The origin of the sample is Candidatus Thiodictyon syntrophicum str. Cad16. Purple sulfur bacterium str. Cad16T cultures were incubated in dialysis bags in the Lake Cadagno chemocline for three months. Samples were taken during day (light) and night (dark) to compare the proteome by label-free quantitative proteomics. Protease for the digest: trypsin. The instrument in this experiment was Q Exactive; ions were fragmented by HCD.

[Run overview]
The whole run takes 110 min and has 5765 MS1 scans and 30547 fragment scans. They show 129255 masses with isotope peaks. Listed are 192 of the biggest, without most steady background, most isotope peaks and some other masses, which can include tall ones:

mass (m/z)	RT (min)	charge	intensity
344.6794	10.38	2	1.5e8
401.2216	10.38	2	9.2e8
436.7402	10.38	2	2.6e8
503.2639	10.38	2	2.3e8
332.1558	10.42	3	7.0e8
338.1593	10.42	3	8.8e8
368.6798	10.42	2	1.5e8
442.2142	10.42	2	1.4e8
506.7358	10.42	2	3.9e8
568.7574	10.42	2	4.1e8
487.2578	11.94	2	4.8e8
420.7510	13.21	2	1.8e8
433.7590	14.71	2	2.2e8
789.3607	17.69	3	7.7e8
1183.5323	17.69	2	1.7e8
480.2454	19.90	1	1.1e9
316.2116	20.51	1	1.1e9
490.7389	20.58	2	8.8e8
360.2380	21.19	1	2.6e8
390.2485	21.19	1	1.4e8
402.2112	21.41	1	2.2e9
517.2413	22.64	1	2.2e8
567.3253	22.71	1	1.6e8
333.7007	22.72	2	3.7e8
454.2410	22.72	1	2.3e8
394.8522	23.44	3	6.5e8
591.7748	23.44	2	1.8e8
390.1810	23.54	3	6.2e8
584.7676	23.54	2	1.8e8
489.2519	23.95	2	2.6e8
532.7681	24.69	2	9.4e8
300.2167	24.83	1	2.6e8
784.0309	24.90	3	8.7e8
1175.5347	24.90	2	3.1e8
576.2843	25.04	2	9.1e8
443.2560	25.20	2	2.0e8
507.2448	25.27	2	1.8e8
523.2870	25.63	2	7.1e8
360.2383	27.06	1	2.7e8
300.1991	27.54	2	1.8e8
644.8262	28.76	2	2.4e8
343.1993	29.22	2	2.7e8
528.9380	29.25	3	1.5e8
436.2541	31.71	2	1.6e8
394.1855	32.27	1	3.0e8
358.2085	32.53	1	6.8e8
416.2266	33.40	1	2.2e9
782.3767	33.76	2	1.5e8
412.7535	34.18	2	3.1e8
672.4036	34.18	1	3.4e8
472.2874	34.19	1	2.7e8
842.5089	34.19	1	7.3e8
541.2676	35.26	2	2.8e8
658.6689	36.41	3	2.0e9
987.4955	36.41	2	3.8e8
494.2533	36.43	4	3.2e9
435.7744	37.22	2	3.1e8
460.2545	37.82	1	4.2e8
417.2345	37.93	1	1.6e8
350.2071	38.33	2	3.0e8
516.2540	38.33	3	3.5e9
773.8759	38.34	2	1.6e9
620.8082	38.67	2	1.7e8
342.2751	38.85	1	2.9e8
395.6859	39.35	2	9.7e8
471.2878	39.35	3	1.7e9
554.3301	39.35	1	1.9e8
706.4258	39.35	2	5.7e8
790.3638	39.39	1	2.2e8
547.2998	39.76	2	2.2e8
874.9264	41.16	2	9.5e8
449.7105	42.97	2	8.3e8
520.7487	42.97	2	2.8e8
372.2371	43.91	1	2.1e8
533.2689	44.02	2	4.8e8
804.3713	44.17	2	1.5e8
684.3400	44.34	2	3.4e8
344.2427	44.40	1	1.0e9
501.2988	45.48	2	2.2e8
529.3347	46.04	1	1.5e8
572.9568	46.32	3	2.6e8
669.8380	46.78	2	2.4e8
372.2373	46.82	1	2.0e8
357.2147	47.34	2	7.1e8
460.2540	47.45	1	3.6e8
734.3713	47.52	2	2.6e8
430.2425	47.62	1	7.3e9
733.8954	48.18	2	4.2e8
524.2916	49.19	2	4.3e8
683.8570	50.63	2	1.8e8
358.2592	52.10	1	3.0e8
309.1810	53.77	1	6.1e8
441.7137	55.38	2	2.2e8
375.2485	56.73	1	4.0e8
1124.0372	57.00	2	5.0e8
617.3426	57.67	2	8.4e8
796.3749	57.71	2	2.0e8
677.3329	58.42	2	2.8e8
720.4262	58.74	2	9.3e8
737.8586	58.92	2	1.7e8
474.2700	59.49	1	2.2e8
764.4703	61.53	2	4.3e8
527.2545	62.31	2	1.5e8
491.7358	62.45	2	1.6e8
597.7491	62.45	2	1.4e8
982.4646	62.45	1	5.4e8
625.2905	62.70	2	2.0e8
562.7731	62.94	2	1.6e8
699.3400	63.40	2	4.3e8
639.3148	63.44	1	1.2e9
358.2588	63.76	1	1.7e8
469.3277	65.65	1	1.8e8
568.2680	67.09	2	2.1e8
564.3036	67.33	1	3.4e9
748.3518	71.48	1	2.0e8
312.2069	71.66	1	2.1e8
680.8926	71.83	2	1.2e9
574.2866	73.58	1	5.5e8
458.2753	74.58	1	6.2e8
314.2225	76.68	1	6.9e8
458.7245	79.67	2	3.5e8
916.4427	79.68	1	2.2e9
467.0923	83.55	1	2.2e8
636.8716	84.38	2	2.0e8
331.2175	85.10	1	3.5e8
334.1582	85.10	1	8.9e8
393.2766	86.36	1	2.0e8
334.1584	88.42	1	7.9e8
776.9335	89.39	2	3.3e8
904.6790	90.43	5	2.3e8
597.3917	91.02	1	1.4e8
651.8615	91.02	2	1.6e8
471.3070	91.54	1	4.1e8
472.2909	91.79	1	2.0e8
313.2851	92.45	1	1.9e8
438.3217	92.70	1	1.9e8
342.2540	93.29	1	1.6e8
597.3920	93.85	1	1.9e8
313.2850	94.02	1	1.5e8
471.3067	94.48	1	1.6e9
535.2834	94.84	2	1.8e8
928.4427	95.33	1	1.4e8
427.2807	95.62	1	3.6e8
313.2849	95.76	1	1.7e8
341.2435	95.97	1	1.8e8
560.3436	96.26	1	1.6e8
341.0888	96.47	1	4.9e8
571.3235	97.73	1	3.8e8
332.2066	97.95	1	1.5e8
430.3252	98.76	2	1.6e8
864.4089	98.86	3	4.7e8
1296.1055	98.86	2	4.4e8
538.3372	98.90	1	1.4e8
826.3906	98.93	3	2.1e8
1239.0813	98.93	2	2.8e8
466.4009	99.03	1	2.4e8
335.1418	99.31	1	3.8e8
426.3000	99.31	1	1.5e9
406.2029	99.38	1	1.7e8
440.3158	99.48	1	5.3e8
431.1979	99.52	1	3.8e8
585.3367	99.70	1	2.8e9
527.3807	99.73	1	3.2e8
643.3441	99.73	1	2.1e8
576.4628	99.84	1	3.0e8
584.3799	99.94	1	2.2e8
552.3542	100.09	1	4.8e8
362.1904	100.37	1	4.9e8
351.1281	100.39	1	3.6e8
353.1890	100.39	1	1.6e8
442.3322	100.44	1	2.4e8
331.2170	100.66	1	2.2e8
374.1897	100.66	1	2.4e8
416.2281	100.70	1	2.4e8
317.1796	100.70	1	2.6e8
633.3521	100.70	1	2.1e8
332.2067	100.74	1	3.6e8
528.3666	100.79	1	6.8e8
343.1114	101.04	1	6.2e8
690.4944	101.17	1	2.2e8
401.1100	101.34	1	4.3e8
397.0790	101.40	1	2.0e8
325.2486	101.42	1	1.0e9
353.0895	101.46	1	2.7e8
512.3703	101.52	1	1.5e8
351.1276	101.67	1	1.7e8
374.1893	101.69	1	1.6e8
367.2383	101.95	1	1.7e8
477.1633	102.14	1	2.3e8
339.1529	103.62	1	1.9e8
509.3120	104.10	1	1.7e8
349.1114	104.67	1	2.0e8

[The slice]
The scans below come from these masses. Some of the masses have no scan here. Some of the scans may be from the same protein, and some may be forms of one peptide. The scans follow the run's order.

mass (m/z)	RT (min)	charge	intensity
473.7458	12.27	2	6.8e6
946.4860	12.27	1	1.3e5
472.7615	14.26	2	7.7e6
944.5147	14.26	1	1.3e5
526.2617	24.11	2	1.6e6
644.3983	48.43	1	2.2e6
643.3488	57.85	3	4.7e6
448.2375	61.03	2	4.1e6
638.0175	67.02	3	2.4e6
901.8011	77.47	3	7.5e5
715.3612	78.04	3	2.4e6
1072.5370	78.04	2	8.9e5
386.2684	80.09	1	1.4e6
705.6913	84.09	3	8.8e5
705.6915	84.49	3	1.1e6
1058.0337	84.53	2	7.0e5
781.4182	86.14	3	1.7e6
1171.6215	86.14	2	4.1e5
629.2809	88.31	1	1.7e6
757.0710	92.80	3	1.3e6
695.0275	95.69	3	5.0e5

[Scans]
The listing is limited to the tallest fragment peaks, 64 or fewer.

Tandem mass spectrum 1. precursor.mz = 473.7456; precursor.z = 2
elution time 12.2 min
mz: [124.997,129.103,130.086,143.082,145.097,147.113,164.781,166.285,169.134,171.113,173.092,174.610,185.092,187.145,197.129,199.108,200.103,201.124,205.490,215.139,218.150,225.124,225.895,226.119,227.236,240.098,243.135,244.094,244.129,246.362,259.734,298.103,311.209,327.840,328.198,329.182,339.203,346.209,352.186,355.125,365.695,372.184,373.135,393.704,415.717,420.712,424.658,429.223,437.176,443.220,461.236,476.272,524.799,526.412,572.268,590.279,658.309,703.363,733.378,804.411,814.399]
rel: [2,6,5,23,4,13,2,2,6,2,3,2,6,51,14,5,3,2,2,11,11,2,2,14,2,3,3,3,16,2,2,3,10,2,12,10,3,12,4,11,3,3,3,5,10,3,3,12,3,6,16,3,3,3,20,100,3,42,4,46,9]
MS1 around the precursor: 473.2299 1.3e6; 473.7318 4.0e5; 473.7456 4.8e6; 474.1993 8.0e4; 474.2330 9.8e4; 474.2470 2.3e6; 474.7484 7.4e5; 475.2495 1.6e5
Likeliest peptide: AATLEDQAK - 0.99
Source protein: Cytochrome-c peroxidase (THSYN_17515, A0A2K8UAI7, Candidatus Thiodictyon)
Fragment annotation: 590.279 is y(5), 187.145 is internal-TL-28, 804.411 is y(7), 703.363 is y(6), 143.082 is b(2), 572.268 is y(5)-18, 461.236 is y(4), 244.129 is b(3), 197.129 is internal-TL-18, 226.119 is b(3)-18, 147.113 is y(1), 346.209 is y(3), 429.223 is y(8)-18^2, 328.198 is y(3)-18, 215.139 is internal-TL, 218.150 is y(2), 355.125 is internal-EDQ-18, 329.182 is y(3)-17, 129.103 is y(1)-18, 130.086 is y(1)-17, 393.704 is y(7)-18^2, 352.186 is y(6)^2, 145.097 is internal-AT-28, 173.092 is internal-AT, 339.203 is b(4)-18, 243.135 is internal-LE, 244.094 is internal-DQ, 200.103 is internal-QA, 373.135 is internal-EDQ, 201.124 is y(2)-17, 225.124 is internal-LE-18

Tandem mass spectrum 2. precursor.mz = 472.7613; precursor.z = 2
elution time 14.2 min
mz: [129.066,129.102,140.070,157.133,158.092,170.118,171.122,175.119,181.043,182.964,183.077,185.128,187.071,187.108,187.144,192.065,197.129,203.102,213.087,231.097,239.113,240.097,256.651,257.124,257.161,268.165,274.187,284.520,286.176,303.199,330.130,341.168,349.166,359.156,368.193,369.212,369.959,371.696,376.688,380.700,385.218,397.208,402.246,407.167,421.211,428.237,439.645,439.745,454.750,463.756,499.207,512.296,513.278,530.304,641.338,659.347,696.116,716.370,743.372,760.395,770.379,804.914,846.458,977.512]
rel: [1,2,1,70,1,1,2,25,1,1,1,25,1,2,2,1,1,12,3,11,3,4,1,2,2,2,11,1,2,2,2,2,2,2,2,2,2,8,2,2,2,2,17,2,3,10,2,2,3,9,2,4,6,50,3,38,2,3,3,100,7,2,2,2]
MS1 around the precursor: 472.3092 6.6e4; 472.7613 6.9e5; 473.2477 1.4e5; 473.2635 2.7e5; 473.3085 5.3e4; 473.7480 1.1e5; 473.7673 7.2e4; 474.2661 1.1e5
Likeliest peptide: ALTEQQVR - 0.99
Source protein: Cytochrome-c peroxidase (THSYN_17515, A0A2K8UAI7, Candidatus Thiodictyon)
Fragment annotation: 760.395 is y(6), 157.133 is a(2), 530.304 is y(4), 659.347 is y(5), 175.119 is y(1), 185.128 is b(2), 402.246 is y(3), 203.102 is internal-TE-28, 231.097 is internal-TE, 274.187 is y(2), 428.237 is y(7)-18^2, 463.756 is p-18^2, 371.696 is y(6)-18^2, 513.278 is y(4)-17, 512.296 is y(4)-18, 743.372 is y(6)-17, 213.087 is internal-TE-18, 641.338 is y(5)-18, 380.700 is y(6)^2, 268.165 is b(3)-18, 359.156 is internal-TEQ, 286.176 is b(3), 385.218 is y(3)-17, 397.208 is b(4)-18, 257.161 is y(2)-17, 257.124 is internal-QQ, 158.092 is y(1)-17

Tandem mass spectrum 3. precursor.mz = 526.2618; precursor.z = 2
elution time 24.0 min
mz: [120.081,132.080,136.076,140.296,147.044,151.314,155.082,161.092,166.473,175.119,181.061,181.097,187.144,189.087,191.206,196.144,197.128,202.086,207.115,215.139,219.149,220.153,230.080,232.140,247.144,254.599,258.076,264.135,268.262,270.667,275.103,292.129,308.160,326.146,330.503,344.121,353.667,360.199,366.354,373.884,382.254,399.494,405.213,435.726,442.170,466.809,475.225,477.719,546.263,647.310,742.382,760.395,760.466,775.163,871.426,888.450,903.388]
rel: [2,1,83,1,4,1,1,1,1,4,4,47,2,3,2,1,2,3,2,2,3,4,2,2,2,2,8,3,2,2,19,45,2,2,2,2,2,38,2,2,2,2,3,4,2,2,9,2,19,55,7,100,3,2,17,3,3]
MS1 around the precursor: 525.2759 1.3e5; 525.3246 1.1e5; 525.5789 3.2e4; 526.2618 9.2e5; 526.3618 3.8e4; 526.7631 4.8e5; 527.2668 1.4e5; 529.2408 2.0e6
Likeliest peptide: YQLTADQGR - 0.99
Source protein: Cytochrome-c peroxidase (THSYN_17515, A0A2K8UAI7, Candidatus Thiodictyon)
Fragment annotation: 760.395 is y(7), 136.076 is Imm-Y, 647.310 is y(6), 292.129 is b(2), 360.199 is y(3), 546.263 is y(5), 275.103 is b(2)-17, 871.426 is y(8)-17, 475.225 is y(4), 742.382 is y(7)-18, 435.726 is y(8)-18^2, 175.119 is y(1), 405.213 is b(3), 888.450 is y(8), 264.135 is a(2), 197.128 is internal-LT-18, 215.139 is internal-LT, 232.140 is y(2), 187.144 is internal-LT-28

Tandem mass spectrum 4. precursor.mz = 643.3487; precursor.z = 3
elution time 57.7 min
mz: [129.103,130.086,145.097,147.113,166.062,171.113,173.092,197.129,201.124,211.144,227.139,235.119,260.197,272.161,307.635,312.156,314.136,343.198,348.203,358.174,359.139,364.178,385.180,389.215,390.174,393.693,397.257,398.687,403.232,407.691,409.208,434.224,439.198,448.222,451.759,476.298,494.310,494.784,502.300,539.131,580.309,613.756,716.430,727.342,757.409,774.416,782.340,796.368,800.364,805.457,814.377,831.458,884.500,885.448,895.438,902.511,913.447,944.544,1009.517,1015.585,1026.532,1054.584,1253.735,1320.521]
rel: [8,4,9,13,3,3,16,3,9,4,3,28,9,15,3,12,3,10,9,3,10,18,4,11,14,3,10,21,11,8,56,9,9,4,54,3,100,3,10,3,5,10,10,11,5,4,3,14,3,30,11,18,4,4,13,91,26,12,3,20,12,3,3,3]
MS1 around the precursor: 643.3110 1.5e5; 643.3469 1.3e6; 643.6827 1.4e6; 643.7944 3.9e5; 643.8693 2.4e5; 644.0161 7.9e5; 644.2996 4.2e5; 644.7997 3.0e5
Likeliest peptide: LPASPNM(ox)SVIPPVDPHLK - 0.98
Source protein: Cytochrome-c peroxidase (THSYN_17515, A0A2K8UAI7, Candidatus Thiodictyon)
Fragment annotation: 494.310 is y(4), 902.511 is y(8), 409.208 is internal-PPVD, 451.759 is y(8)^2, 805.457 is y(7), 235.119 is internal-PH, 913.447 is b(9), 796.368 is b(8)-18, 895.438 is b(9)-18, 147.113 is y(1), 312.156 is internal-PVD, 1026.532 is b(10), 403.232 is y(7)^2, 727.342 is b(7), 814.377 is b(8), 359.139 is internal-PNM(ox), 397.257 is y(3), 260.197 is y(2), 348.203 is internal-PHL, 129.103 is y(1)-18, 580.309 is b(6), 130.086 is y(1)-17, 211.144 is b(2), 884.500 is y(8)-18, 885.448 is a(9), 476.298 is y(4)-18, 197.129 is internal-PV

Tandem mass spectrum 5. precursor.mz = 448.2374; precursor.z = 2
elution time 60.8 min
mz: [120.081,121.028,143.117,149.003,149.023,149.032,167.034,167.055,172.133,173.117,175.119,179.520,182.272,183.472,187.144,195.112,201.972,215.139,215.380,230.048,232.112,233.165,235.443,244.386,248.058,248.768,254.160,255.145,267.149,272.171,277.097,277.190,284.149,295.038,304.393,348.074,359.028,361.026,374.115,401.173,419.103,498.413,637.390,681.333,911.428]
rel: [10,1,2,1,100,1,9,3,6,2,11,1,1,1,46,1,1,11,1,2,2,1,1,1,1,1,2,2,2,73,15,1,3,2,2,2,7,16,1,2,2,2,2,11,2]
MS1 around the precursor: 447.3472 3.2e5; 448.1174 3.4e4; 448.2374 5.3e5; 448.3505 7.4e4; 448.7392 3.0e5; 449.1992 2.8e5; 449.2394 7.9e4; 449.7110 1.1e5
Likeliest peptide: TLFFDPR - 0.75
Source protein: Cytochrome-c peroxidase (THSYN_17515, A0A2K8UAI7, Candidatus Thiodictyon), if the peptide is right
Fragment annotation: 272.171 is y(2), 187.144 is a(2), 681.333 is y(5), 215.139 is b(2), 175.119 is y(1), 120.081 is Imm-F, 254.160 is y(2)-18, 255.145 is y(2)-17

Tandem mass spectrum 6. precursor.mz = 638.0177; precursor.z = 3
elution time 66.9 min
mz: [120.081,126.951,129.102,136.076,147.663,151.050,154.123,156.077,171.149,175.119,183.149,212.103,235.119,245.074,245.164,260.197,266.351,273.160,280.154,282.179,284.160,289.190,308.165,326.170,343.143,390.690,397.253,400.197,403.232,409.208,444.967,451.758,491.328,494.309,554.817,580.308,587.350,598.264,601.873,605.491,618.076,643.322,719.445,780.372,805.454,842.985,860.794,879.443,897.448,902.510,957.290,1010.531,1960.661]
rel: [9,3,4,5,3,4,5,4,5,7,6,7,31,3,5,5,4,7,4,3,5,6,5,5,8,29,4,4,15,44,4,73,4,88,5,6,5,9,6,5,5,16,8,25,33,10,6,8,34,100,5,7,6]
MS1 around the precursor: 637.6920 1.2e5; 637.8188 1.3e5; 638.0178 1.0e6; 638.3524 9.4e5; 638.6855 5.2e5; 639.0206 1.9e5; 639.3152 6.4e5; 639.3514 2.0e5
Against scan 4, the neutral mass is about 15.99 Da lighter. The peaks in common include that scan's b(6), y(2), y(3), y(4), y(7), y(7)^2, y(8) and y(8)^2. Moved by the same mass: that scan's b(9) to 897.448, b(10) to 1010.531.
Likeliest peptide: LPASPNMSVIPPVDPHLK - 0.90
Source protein: Cytochrome-c peroxidase (THSYN_17515, A0A2K8UAI7, Candidatus Thiodictyon)
Fragment annotation: 902.510 is y(8), 494.309 is y(4), 451.758 is y(8)^2, 409.208 is internal-PPVD, 897.448 is b(9), 805.454 is y(7), 235.119 is internal-PH, 780.372 is b(8)-18, 643.322 is internal-PPVDPH, 403.232 is y(7)^2, 598.264 is internal-PASPNM, 879.443 is b(9)-18, 343.143 is internal-PNM, 212.103 is internal-PN, 1010.531 is b(10), 580.308 is b(6), 183.149 is a(2), 260.197 is y(2), 397.253 is y(3), 129.102 is y(1)-18, 282.179 is b(3)

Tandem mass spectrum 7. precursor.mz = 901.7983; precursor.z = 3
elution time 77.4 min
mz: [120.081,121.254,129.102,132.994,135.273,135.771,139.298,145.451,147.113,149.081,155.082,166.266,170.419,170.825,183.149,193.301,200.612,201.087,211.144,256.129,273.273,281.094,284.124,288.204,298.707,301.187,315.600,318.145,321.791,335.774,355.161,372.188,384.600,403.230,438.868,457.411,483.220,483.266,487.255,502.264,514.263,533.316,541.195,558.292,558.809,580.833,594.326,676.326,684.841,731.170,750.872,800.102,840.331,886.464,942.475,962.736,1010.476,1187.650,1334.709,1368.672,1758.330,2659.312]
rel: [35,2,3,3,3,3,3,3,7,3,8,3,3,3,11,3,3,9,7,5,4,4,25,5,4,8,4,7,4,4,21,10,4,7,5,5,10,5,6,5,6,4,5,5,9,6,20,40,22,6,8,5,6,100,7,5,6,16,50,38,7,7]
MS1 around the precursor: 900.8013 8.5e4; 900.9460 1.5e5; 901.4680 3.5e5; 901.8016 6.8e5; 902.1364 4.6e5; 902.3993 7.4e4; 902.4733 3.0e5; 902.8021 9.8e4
Likeliest peptide: IPGYKPLFEAAFPGEAQPISADNAAK isolated at M+1 - 0.90
Source protein: Cytochrome-c peroxidase (THSYN_17515, A0A2K8UAI7, Candidatus Thiodictyon)
Fragment annotation: 886.464 is y(9), 1334.709 is b(12), 676.326 is y(7), 1368.672 is y(14), 120.081 is Imm-F, 284.124 is internal-PGE, 684.841 is y(14)^2, 355.161 is internal-PGEA, 594.326 is b(11)^2, 1187.650 is b(11), 183.149 is a(2), 483.220 is internal-PGEAQ, 558.809 is b(10)^2, 201.087 is internal-EA, 155.082 is internal-PG, 403.230 is y(4), 147.113 is y(1), 318.145 is internal-PGY, 211.144 is b(2), 487.255 is internal-PLFE, 558.292 is internal-PLFEA, 129.102 is y(1)-18

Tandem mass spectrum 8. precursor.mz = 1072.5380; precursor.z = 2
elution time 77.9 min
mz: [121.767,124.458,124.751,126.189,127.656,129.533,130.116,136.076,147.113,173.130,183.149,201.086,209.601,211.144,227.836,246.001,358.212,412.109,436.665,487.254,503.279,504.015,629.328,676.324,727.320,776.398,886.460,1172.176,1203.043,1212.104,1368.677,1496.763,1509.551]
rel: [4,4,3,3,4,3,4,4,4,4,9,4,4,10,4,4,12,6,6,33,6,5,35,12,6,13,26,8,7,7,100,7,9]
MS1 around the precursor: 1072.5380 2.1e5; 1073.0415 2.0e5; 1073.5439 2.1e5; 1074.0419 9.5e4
Likeliest peptide: PLFEAAFPGEAQPISADNAAK - 0.90
Source protein: Cytochrome-c peroxidase (THSYN_17515, A0A2K8UAI7, Candidatus Thiodictyon)
Fragment annotation: 1368.677 is y(14), 629.328 is b(6), 487.254 is b(4), 886.460 is y(9), 776.398 is b(7), 358.212 is b(3), 676.324 is y(7), 211.144 is b(2), 183.149 is a(2), 201.086 is internal-EA, 147.113 is y(1)

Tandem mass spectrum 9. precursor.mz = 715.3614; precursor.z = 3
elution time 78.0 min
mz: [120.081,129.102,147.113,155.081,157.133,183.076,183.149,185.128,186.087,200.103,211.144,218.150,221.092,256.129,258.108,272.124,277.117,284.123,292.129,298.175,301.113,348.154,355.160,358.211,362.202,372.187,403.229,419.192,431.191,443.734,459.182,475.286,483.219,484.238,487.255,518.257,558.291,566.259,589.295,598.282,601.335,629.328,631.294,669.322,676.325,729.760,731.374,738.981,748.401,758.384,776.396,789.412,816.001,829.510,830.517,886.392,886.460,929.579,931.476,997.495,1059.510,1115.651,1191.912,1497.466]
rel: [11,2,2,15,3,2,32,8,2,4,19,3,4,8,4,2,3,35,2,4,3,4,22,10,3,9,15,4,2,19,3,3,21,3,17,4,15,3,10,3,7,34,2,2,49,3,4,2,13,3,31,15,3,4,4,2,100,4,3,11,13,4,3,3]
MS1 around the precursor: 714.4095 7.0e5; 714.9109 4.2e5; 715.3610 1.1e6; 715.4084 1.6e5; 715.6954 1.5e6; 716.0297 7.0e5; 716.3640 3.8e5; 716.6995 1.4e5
The same neutral mass as scan 8, in a different charge state and at about the same time. Recurring here: scan 8's b(2), b(3), b(4), b(6), b(7), y(1), y(7) and y(9).
Likeliest peptide: PLFEAAFPGEAQPISADNAAK - 0.99
Source protein: Cytochrome-c peroxidase (THSYN_17515, A0A2K8UAI7, Candidatus Thiodictyon)
Fragment annotation: 886.460 is y(9), 676.325 is y(7), 284.123 is internal-PGE, 629.328 is b(6), 183.149 is a(2), 776.396 is b(7), 355.160 is internal-PGEA, 483.219 is internal-PGEAQ, 443.734 is y(9)^2, 211.144 is b(2), 487.255 is b(4), 403.229 is y(4), 558.291 is b(5), 789.412 is y(8), 155.081 is internal-PG, 748.401 is a(7), 1059.510 is b(10), 120.081 is Imm-F, 997.495 is y(10)-17, 589.295 is y(6), 358.211 is b(3), 601.335 is a(6), 518.257 is y(5), 298.175 is internal-PIS, 348.154 is internal-FEA, 200.103 is internal-AQ, 258.108 is internal-GEA, 419.192 is internal-FEAA, 277.117 is internal-FE, 301.113 is internal-ADN, 484.238 is internal-PISAD, 598.282 is internal-PISADN, 218.150 is y(2), 147.113 is y(1), 129.102 is y(1)-18, 431.191 is internal-FPGE, 272.124 is internal-EAA, 186.087 is internal-NA

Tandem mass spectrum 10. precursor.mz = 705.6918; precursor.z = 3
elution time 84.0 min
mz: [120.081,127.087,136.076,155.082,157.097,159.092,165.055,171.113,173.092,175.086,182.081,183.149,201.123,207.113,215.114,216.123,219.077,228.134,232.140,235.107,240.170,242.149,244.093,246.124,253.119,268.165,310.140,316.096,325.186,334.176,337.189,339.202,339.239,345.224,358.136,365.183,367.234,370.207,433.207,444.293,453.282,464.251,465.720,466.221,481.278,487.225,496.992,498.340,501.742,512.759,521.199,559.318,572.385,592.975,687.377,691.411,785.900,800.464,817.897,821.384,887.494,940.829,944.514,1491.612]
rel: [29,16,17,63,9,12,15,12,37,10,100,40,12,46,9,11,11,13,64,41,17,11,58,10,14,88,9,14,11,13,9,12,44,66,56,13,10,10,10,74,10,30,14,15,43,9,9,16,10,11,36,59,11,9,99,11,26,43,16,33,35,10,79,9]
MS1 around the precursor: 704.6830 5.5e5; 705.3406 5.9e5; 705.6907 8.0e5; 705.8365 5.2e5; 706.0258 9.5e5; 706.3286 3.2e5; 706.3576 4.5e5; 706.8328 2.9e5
Likeliest peptide: GPLVNPIEM(ox)GM(ox)GSLQDVLGR - 0.99
Source protein: Cytochrome-c peroxidase (THSYN_17515, A0A2K8UAI7, Candidatus Thiodictyon)
Fragment annotation: 687.377 is y(6), 268.165 is b(3), 944.514 is y(9), 444.293 is y(4), 345.224 is y(3), 232.140 is y(2), 155.082 is b(2), 559.318 is y(5), 244.093 is internal-QD, 339.239 is a(4), 800.464 is y(7), 481.278 is b(5), 887.494 is y(8), 464.251 is b(5)-17, 785.900 is y(15)-64^2, 240.170 is a(3), 127.087 is a(2), 817.897 is y(15)^2, 171.113 is internal-LG, 201.123 is internal-SL, 691.411 is b(7), 325.186 is internal-NPI, 242.149 is internal-LQ, 367.234 is b(4), 453.282 is a(5), 215.114 is y(2)-17, 487.225 is internal-PIEM(ox)

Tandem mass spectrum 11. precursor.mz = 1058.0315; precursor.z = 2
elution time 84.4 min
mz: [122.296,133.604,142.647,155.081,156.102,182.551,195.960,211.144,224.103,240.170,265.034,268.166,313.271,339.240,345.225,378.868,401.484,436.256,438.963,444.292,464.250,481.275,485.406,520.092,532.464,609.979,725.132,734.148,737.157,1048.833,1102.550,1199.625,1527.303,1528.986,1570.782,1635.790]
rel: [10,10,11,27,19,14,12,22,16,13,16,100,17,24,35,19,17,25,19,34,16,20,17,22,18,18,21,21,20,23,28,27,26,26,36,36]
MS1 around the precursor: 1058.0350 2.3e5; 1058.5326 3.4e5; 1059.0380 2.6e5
Same neutral mass as scan 10, in a different charge state and at about the same time. Shared peaks include scan 10's b(2), b(3), b(5), y(3) and y(4).
Likeliest peptide: GPLVNPIEM(ox)GM(ox)GSLQDVLGR - 0.90
Source protein: Cytochrome-c peroxidase (THSYN_17515, A0A2K8UAI7, Candidatus Thiodictyon)
Fragment annotation: 268.166 is b(3), 1570.782 is y(15)-64, 345.225 is y(3), 444.292 is y(4), 155.081 is b(2), 481.275 is b(5), 464.250 is b(5)-17, 240.170 is a(3)

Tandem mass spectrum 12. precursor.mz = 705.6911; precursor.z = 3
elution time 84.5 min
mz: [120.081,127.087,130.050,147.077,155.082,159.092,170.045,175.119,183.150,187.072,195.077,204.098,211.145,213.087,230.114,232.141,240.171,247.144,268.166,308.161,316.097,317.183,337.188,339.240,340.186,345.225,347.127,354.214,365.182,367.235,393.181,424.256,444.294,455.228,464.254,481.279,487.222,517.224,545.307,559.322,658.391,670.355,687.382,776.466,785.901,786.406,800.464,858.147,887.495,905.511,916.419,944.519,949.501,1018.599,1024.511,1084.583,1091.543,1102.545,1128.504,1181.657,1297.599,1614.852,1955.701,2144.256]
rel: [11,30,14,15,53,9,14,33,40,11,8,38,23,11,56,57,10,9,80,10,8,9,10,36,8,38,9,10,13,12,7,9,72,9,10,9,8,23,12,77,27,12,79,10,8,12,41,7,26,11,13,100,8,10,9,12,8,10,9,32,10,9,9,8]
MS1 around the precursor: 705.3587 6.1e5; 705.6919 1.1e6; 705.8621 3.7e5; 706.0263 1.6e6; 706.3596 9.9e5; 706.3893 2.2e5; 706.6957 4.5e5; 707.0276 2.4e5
Same precursor as scan 10. The peaks in common include that scan's y(2), y(3), y(4), y(5), y(6), y(7), y(8) and y(9).
Likeliest peptide: GPLVNPIEM(ox)GM(ox)GSLQDVLGR - 0.99
Source protein: Cytochrome-c peroxidase (THSYN_17515, A0A2K8UAI7, Candidatus Thiodictyon)
Fragment annotation: 944.519 is y(9), 268.166 is b(3), 687.382 is y(6), 559.322 is y(5), 444.294 is y(4), 232.141 is y(2), 155.082 is b(2), 800.464 is y(7), 183.150 is internal-PL-28, 345.225 is y(3), 339.240 is a(4), 175.119 is y(1), 127.087 is a(2), 887.495 is y(8), 211.145 is internal-PL, 367.235 is b(4), 670.355 is y(6)-17, 1084.583 is y(11)-64, 1297.599 is b(13)-18, 240.171 is a(3), 464.254 is b(5)-17, 424.256 is internal-PLVN, 1024.511 is b(10), 481.279 is b(5), 487.222 is internal-PIEM(ox), 340.186 is internal-PIE

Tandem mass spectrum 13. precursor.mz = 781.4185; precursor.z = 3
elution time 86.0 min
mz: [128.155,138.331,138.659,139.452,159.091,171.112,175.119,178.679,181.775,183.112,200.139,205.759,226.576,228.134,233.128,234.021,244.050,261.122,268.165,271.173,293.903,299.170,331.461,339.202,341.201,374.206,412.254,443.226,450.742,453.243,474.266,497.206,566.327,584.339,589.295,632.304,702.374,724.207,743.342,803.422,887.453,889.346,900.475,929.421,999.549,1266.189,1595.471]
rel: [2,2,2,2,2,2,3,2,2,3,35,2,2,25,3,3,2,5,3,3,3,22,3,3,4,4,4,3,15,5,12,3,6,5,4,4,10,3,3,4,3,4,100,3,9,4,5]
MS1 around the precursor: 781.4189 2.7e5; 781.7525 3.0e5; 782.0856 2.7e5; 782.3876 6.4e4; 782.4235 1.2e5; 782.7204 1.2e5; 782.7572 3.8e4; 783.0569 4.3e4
Likeliest peptide: NIALTAPYISNGQVPTLDEAVR - 0.99
Source protein: Cytochrome-c peroxidase (THSYN_17515, A0A2K8UAI7, Candidatus Thiodictyon)
Fragment annotation: 900.475 is y(8), 200.139 is a(2), 228.134 is b(2), 299.170 is b(3), 450.742 is y(8)^2, 474.266 is y(4), 702.374 is y(6), 999.549 is y(9), 566.327 is b(6)-18, 261.122 is internal-PY, 584.339 is b(6), 374.206 is internal-PYI, 589.295 is y(5), 632.304 is internal-PYISNG, 803.422 is y(7), 412.254 is b(4), 233.128 is internal-PY-28, 175.119 is y(1), 271.173 is a(3), 171.112 is internal-AV

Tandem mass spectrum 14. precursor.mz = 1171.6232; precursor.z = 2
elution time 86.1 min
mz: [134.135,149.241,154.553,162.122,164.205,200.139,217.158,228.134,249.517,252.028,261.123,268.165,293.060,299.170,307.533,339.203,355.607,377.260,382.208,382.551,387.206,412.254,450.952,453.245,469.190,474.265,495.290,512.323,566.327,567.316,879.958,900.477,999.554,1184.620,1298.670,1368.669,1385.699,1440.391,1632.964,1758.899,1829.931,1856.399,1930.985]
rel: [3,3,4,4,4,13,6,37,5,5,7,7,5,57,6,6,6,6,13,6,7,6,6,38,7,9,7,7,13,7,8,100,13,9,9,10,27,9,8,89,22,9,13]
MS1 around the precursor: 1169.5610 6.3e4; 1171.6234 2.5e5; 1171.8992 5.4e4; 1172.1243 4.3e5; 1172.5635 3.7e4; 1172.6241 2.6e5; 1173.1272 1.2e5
Same neutral mass as scan 13, at another charge and at about the same time. The peaks in common include that scan's b(2), b(3), b(4), y(4), y(8) and y(9).
Likeliest peptide: NIALTAPYISNGQVPTLDEAVR - 0.99
Source protein: Cytochrome-c peroxidase (THSYN_17515, A0A2K8UAI7, Candidatus Thiodictyon)
Fragment annotation: 900.477 is y(8), 1758.899 is y(16), 299.170 is b(3), 228.134 is b(2), 1385.699 is y(13), 1829.931 is y(17), 566.327 is b(6)-18, 200.139 is a(2), 382.208 is internal-GQVP, 1930.985 is y(18), 999.554 is y(9), 1368.669 is y(13)-17, 474.265 is y(4), 1184.620 is y(11), 1298.670 is y(12), 879.958 is y(16)^2, 567.316 is b(6)-17, 495.290 is b(5)-18, 261.123 is internal-PY, 412.254 is b(4)

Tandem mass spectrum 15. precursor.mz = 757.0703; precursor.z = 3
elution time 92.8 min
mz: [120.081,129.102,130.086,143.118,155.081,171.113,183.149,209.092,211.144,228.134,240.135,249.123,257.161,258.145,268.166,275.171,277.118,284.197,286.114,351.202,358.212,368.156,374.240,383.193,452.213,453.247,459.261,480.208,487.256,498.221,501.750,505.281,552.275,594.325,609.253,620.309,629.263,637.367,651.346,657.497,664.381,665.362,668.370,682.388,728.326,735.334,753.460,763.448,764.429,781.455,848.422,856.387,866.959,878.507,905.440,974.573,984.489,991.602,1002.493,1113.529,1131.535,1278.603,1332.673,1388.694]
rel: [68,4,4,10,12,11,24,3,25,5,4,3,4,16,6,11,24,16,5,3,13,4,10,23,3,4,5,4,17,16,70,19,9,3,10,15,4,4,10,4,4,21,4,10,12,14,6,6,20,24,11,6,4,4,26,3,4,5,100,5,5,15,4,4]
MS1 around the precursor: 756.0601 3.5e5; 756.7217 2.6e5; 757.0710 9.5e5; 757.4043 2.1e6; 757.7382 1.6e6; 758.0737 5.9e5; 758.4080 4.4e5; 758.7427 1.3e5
Likeliest peptide: VALLNGGGVPIFEPGLDDMVQK - 0.99
Source protein: UDP-glucose 6-dehydrogenase (THSYN_05605, A0A2K8U4L3, Candidatus Thiodictyon)
Fragment annotation: 1002.493 is y(9), 501.750 is y(9)^2, 120.081 is Imm-F, 905.440 is y(8), 211.144 is internal-PI, 277.118 is internal-FE, 183.149 is internal-PI-28, 781.455 is b(9), 383.193 is internal-PGLD, 665.362 is b(8)-17, 764.429 is b(9)-17, 505.281 is y(4), 487.256 is internal-PIFE, 284.197 is b(3), 498.221 is internal-PGLDD, 258.145 is y(2)-17, 1278.603 is y(11), 620.309 is y(5), 735.334 is y(6), 358.212 is internal-PIF, 155.081 is internal-PG, 848.422 is y(7), 171.113 is b(2), 275.171 is y(2), 143.118 is a(2), 682.388 is b(8), 374.240 is y(3), 268.166 is internal-PGL, 763.448 is b(9)-18, 753.460 is a(9), 991.602 is b(11), 1131.535 is y(10), 1113.529 is y(10)-18, 228.134 is internal-LN, 286.114 is internal-NGGG, 629.263 is internal-PGLDDM, 984.489 is y(9)-18, 129.102 is y(1)-18, 257.161 is y(2)-18, 664.381 is b(8)-18, 130.086 is y(1)-17, 878.507 is b(10), 249.123 is internal-FE-28, 974.573 is b(11)-17

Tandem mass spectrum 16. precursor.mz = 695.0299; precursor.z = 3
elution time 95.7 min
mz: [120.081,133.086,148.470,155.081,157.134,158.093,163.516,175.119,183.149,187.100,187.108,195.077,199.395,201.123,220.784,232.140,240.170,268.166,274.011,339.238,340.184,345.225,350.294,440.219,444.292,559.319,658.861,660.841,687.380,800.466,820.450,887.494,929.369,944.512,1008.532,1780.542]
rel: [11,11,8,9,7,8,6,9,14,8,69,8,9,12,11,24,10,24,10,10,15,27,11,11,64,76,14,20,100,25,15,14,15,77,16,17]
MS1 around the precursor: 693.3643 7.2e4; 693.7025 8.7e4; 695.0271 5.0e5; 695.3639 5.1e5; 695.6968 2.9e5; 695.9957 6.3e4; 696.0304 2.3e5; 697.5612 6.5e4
Compared with scan 11, this peptide measures about 31.98 Da lighter. The peaks in common include scan 11's b(2), b(3), y(3) and y(4).
Likeliest peptide: GPLVNPIEMGMGSLQDVLGR - 0.99
Source protein: Cytochrome-c peroxidase (THSYN_17515, A0A2K8UAI7, Candidatus Thiodictyon)
Fragment annotation: 687.380 is y(6), 944.512 is y(9), 559.319 is y(5), 444.292 is y(4), 345.225 is y(3), 800.466 is y(7), 232.140 is y(2), 268.166 is b(3), 340.184 is internal-PIE, 820.450 is b(8), 887.494 is y(8), 201.123 is internal-SL, 240.170 is a(3), 175.119 is y(1), 155.081 is b(2), 158.093 is y(1)-17

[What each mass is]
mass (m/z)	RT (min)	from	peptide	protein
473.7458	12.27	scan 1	AATLEDQAK	Cytochrome-c peroxidase (A0A2K8UAI7)
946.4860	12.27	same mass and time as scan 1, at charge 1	AATLEDQAK	Cytochrome-c peroxidase (A0A2K8UAI7)
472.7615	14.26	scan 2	ALTEQQVR	Cytochrome-c peroxidase (A0A2K8UAI7)
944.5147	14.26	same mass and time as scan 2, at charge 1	ALTEQQVR	Cytochrome-c peroxidase (A0A2K8UAI7)
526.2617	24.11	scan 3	YQLTADQGR	Cytochrome-c peroxidase (A0A2K8UAI7)
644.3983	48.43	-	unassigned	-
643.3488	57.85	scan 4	LPASPNM(ox)SVIPPVDPHLK	Cytochrome-c peroxidase (A0A2K8UAI7)
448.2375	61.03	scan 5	TLFFDPR (uncertain)	Cytochrome-c peroxidase (A0A2K8UAI7), if the peptide is right
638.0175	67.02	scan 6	LPASPNMSVIPPVDPHLK	Cytochrome-c peroxidase (A0A2K8UAI7)
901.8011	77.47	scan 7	IPGYKPLFEAAFPGEAQPISADNAAK isolated at M+1	Cytochrome-c peroxidase (A0A2K8UAI7)
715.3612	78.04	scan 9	PLFEAAFPGEAQPISADNAAK	Cytochrome-c peroxidase (A0A2K8UAI7)
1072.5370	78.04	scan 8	PLFEAAFPGEAQPISADNAAK	Cytochrome-c peroxidase (A0A2K8UAI7)
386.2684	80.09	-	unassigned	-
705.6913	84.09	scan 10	GPLVNPIEM(ox)GM(ox)GSLQDVLGR	Cytochrome-c peroxidase (A0A2K8UAI7)
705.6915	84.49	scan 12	GPLVNPIEM(ox)GM(ox)GSLQDVLGR	Cytochrome-c peroxidase (A0A2K8UAI7)
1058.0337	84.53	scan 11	GPLVNPIEM(ox)GM(ox)GSLQDVLGR	Cytochrome-c peroxidase (A0A2K8UAI7)
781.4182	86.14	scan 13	NIALTAPYISNGQVPTLDEAVR	Cytochrome-c peroxidase (A0A2K8UAI7)
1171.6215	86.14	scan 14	NIALTAPYISNGQVPTLDEAVR	Cytochrome-c peroxidase (A0A2K8UAI7)
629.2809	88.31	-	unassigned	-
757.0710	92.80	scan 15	VALLNGGGVPIFEPGLDDMVQK	UDP-glucose 6-dehydrogenase (A0A2K8U4L3)
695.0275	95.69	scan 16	GPLVNPIEMGMGSLQDVLGR	Cytochrome-c peroxidase (A0A2K8UAI7)

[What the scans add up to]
- Scans 1, 2, 3, 4, 6, 7, 8, 9, 10, 11, 12, 13, 14 and 16: 8 peptides of Cytochrome-c peroxidase (THSYN_17515, A0A2K8UAI7, Candidatus Thiodictyon). These scans cover residues 113-141, 145-170, 196-203, 249-257, 277-298 and 336-353 of its 358 residues. Scan 5 may belong here too.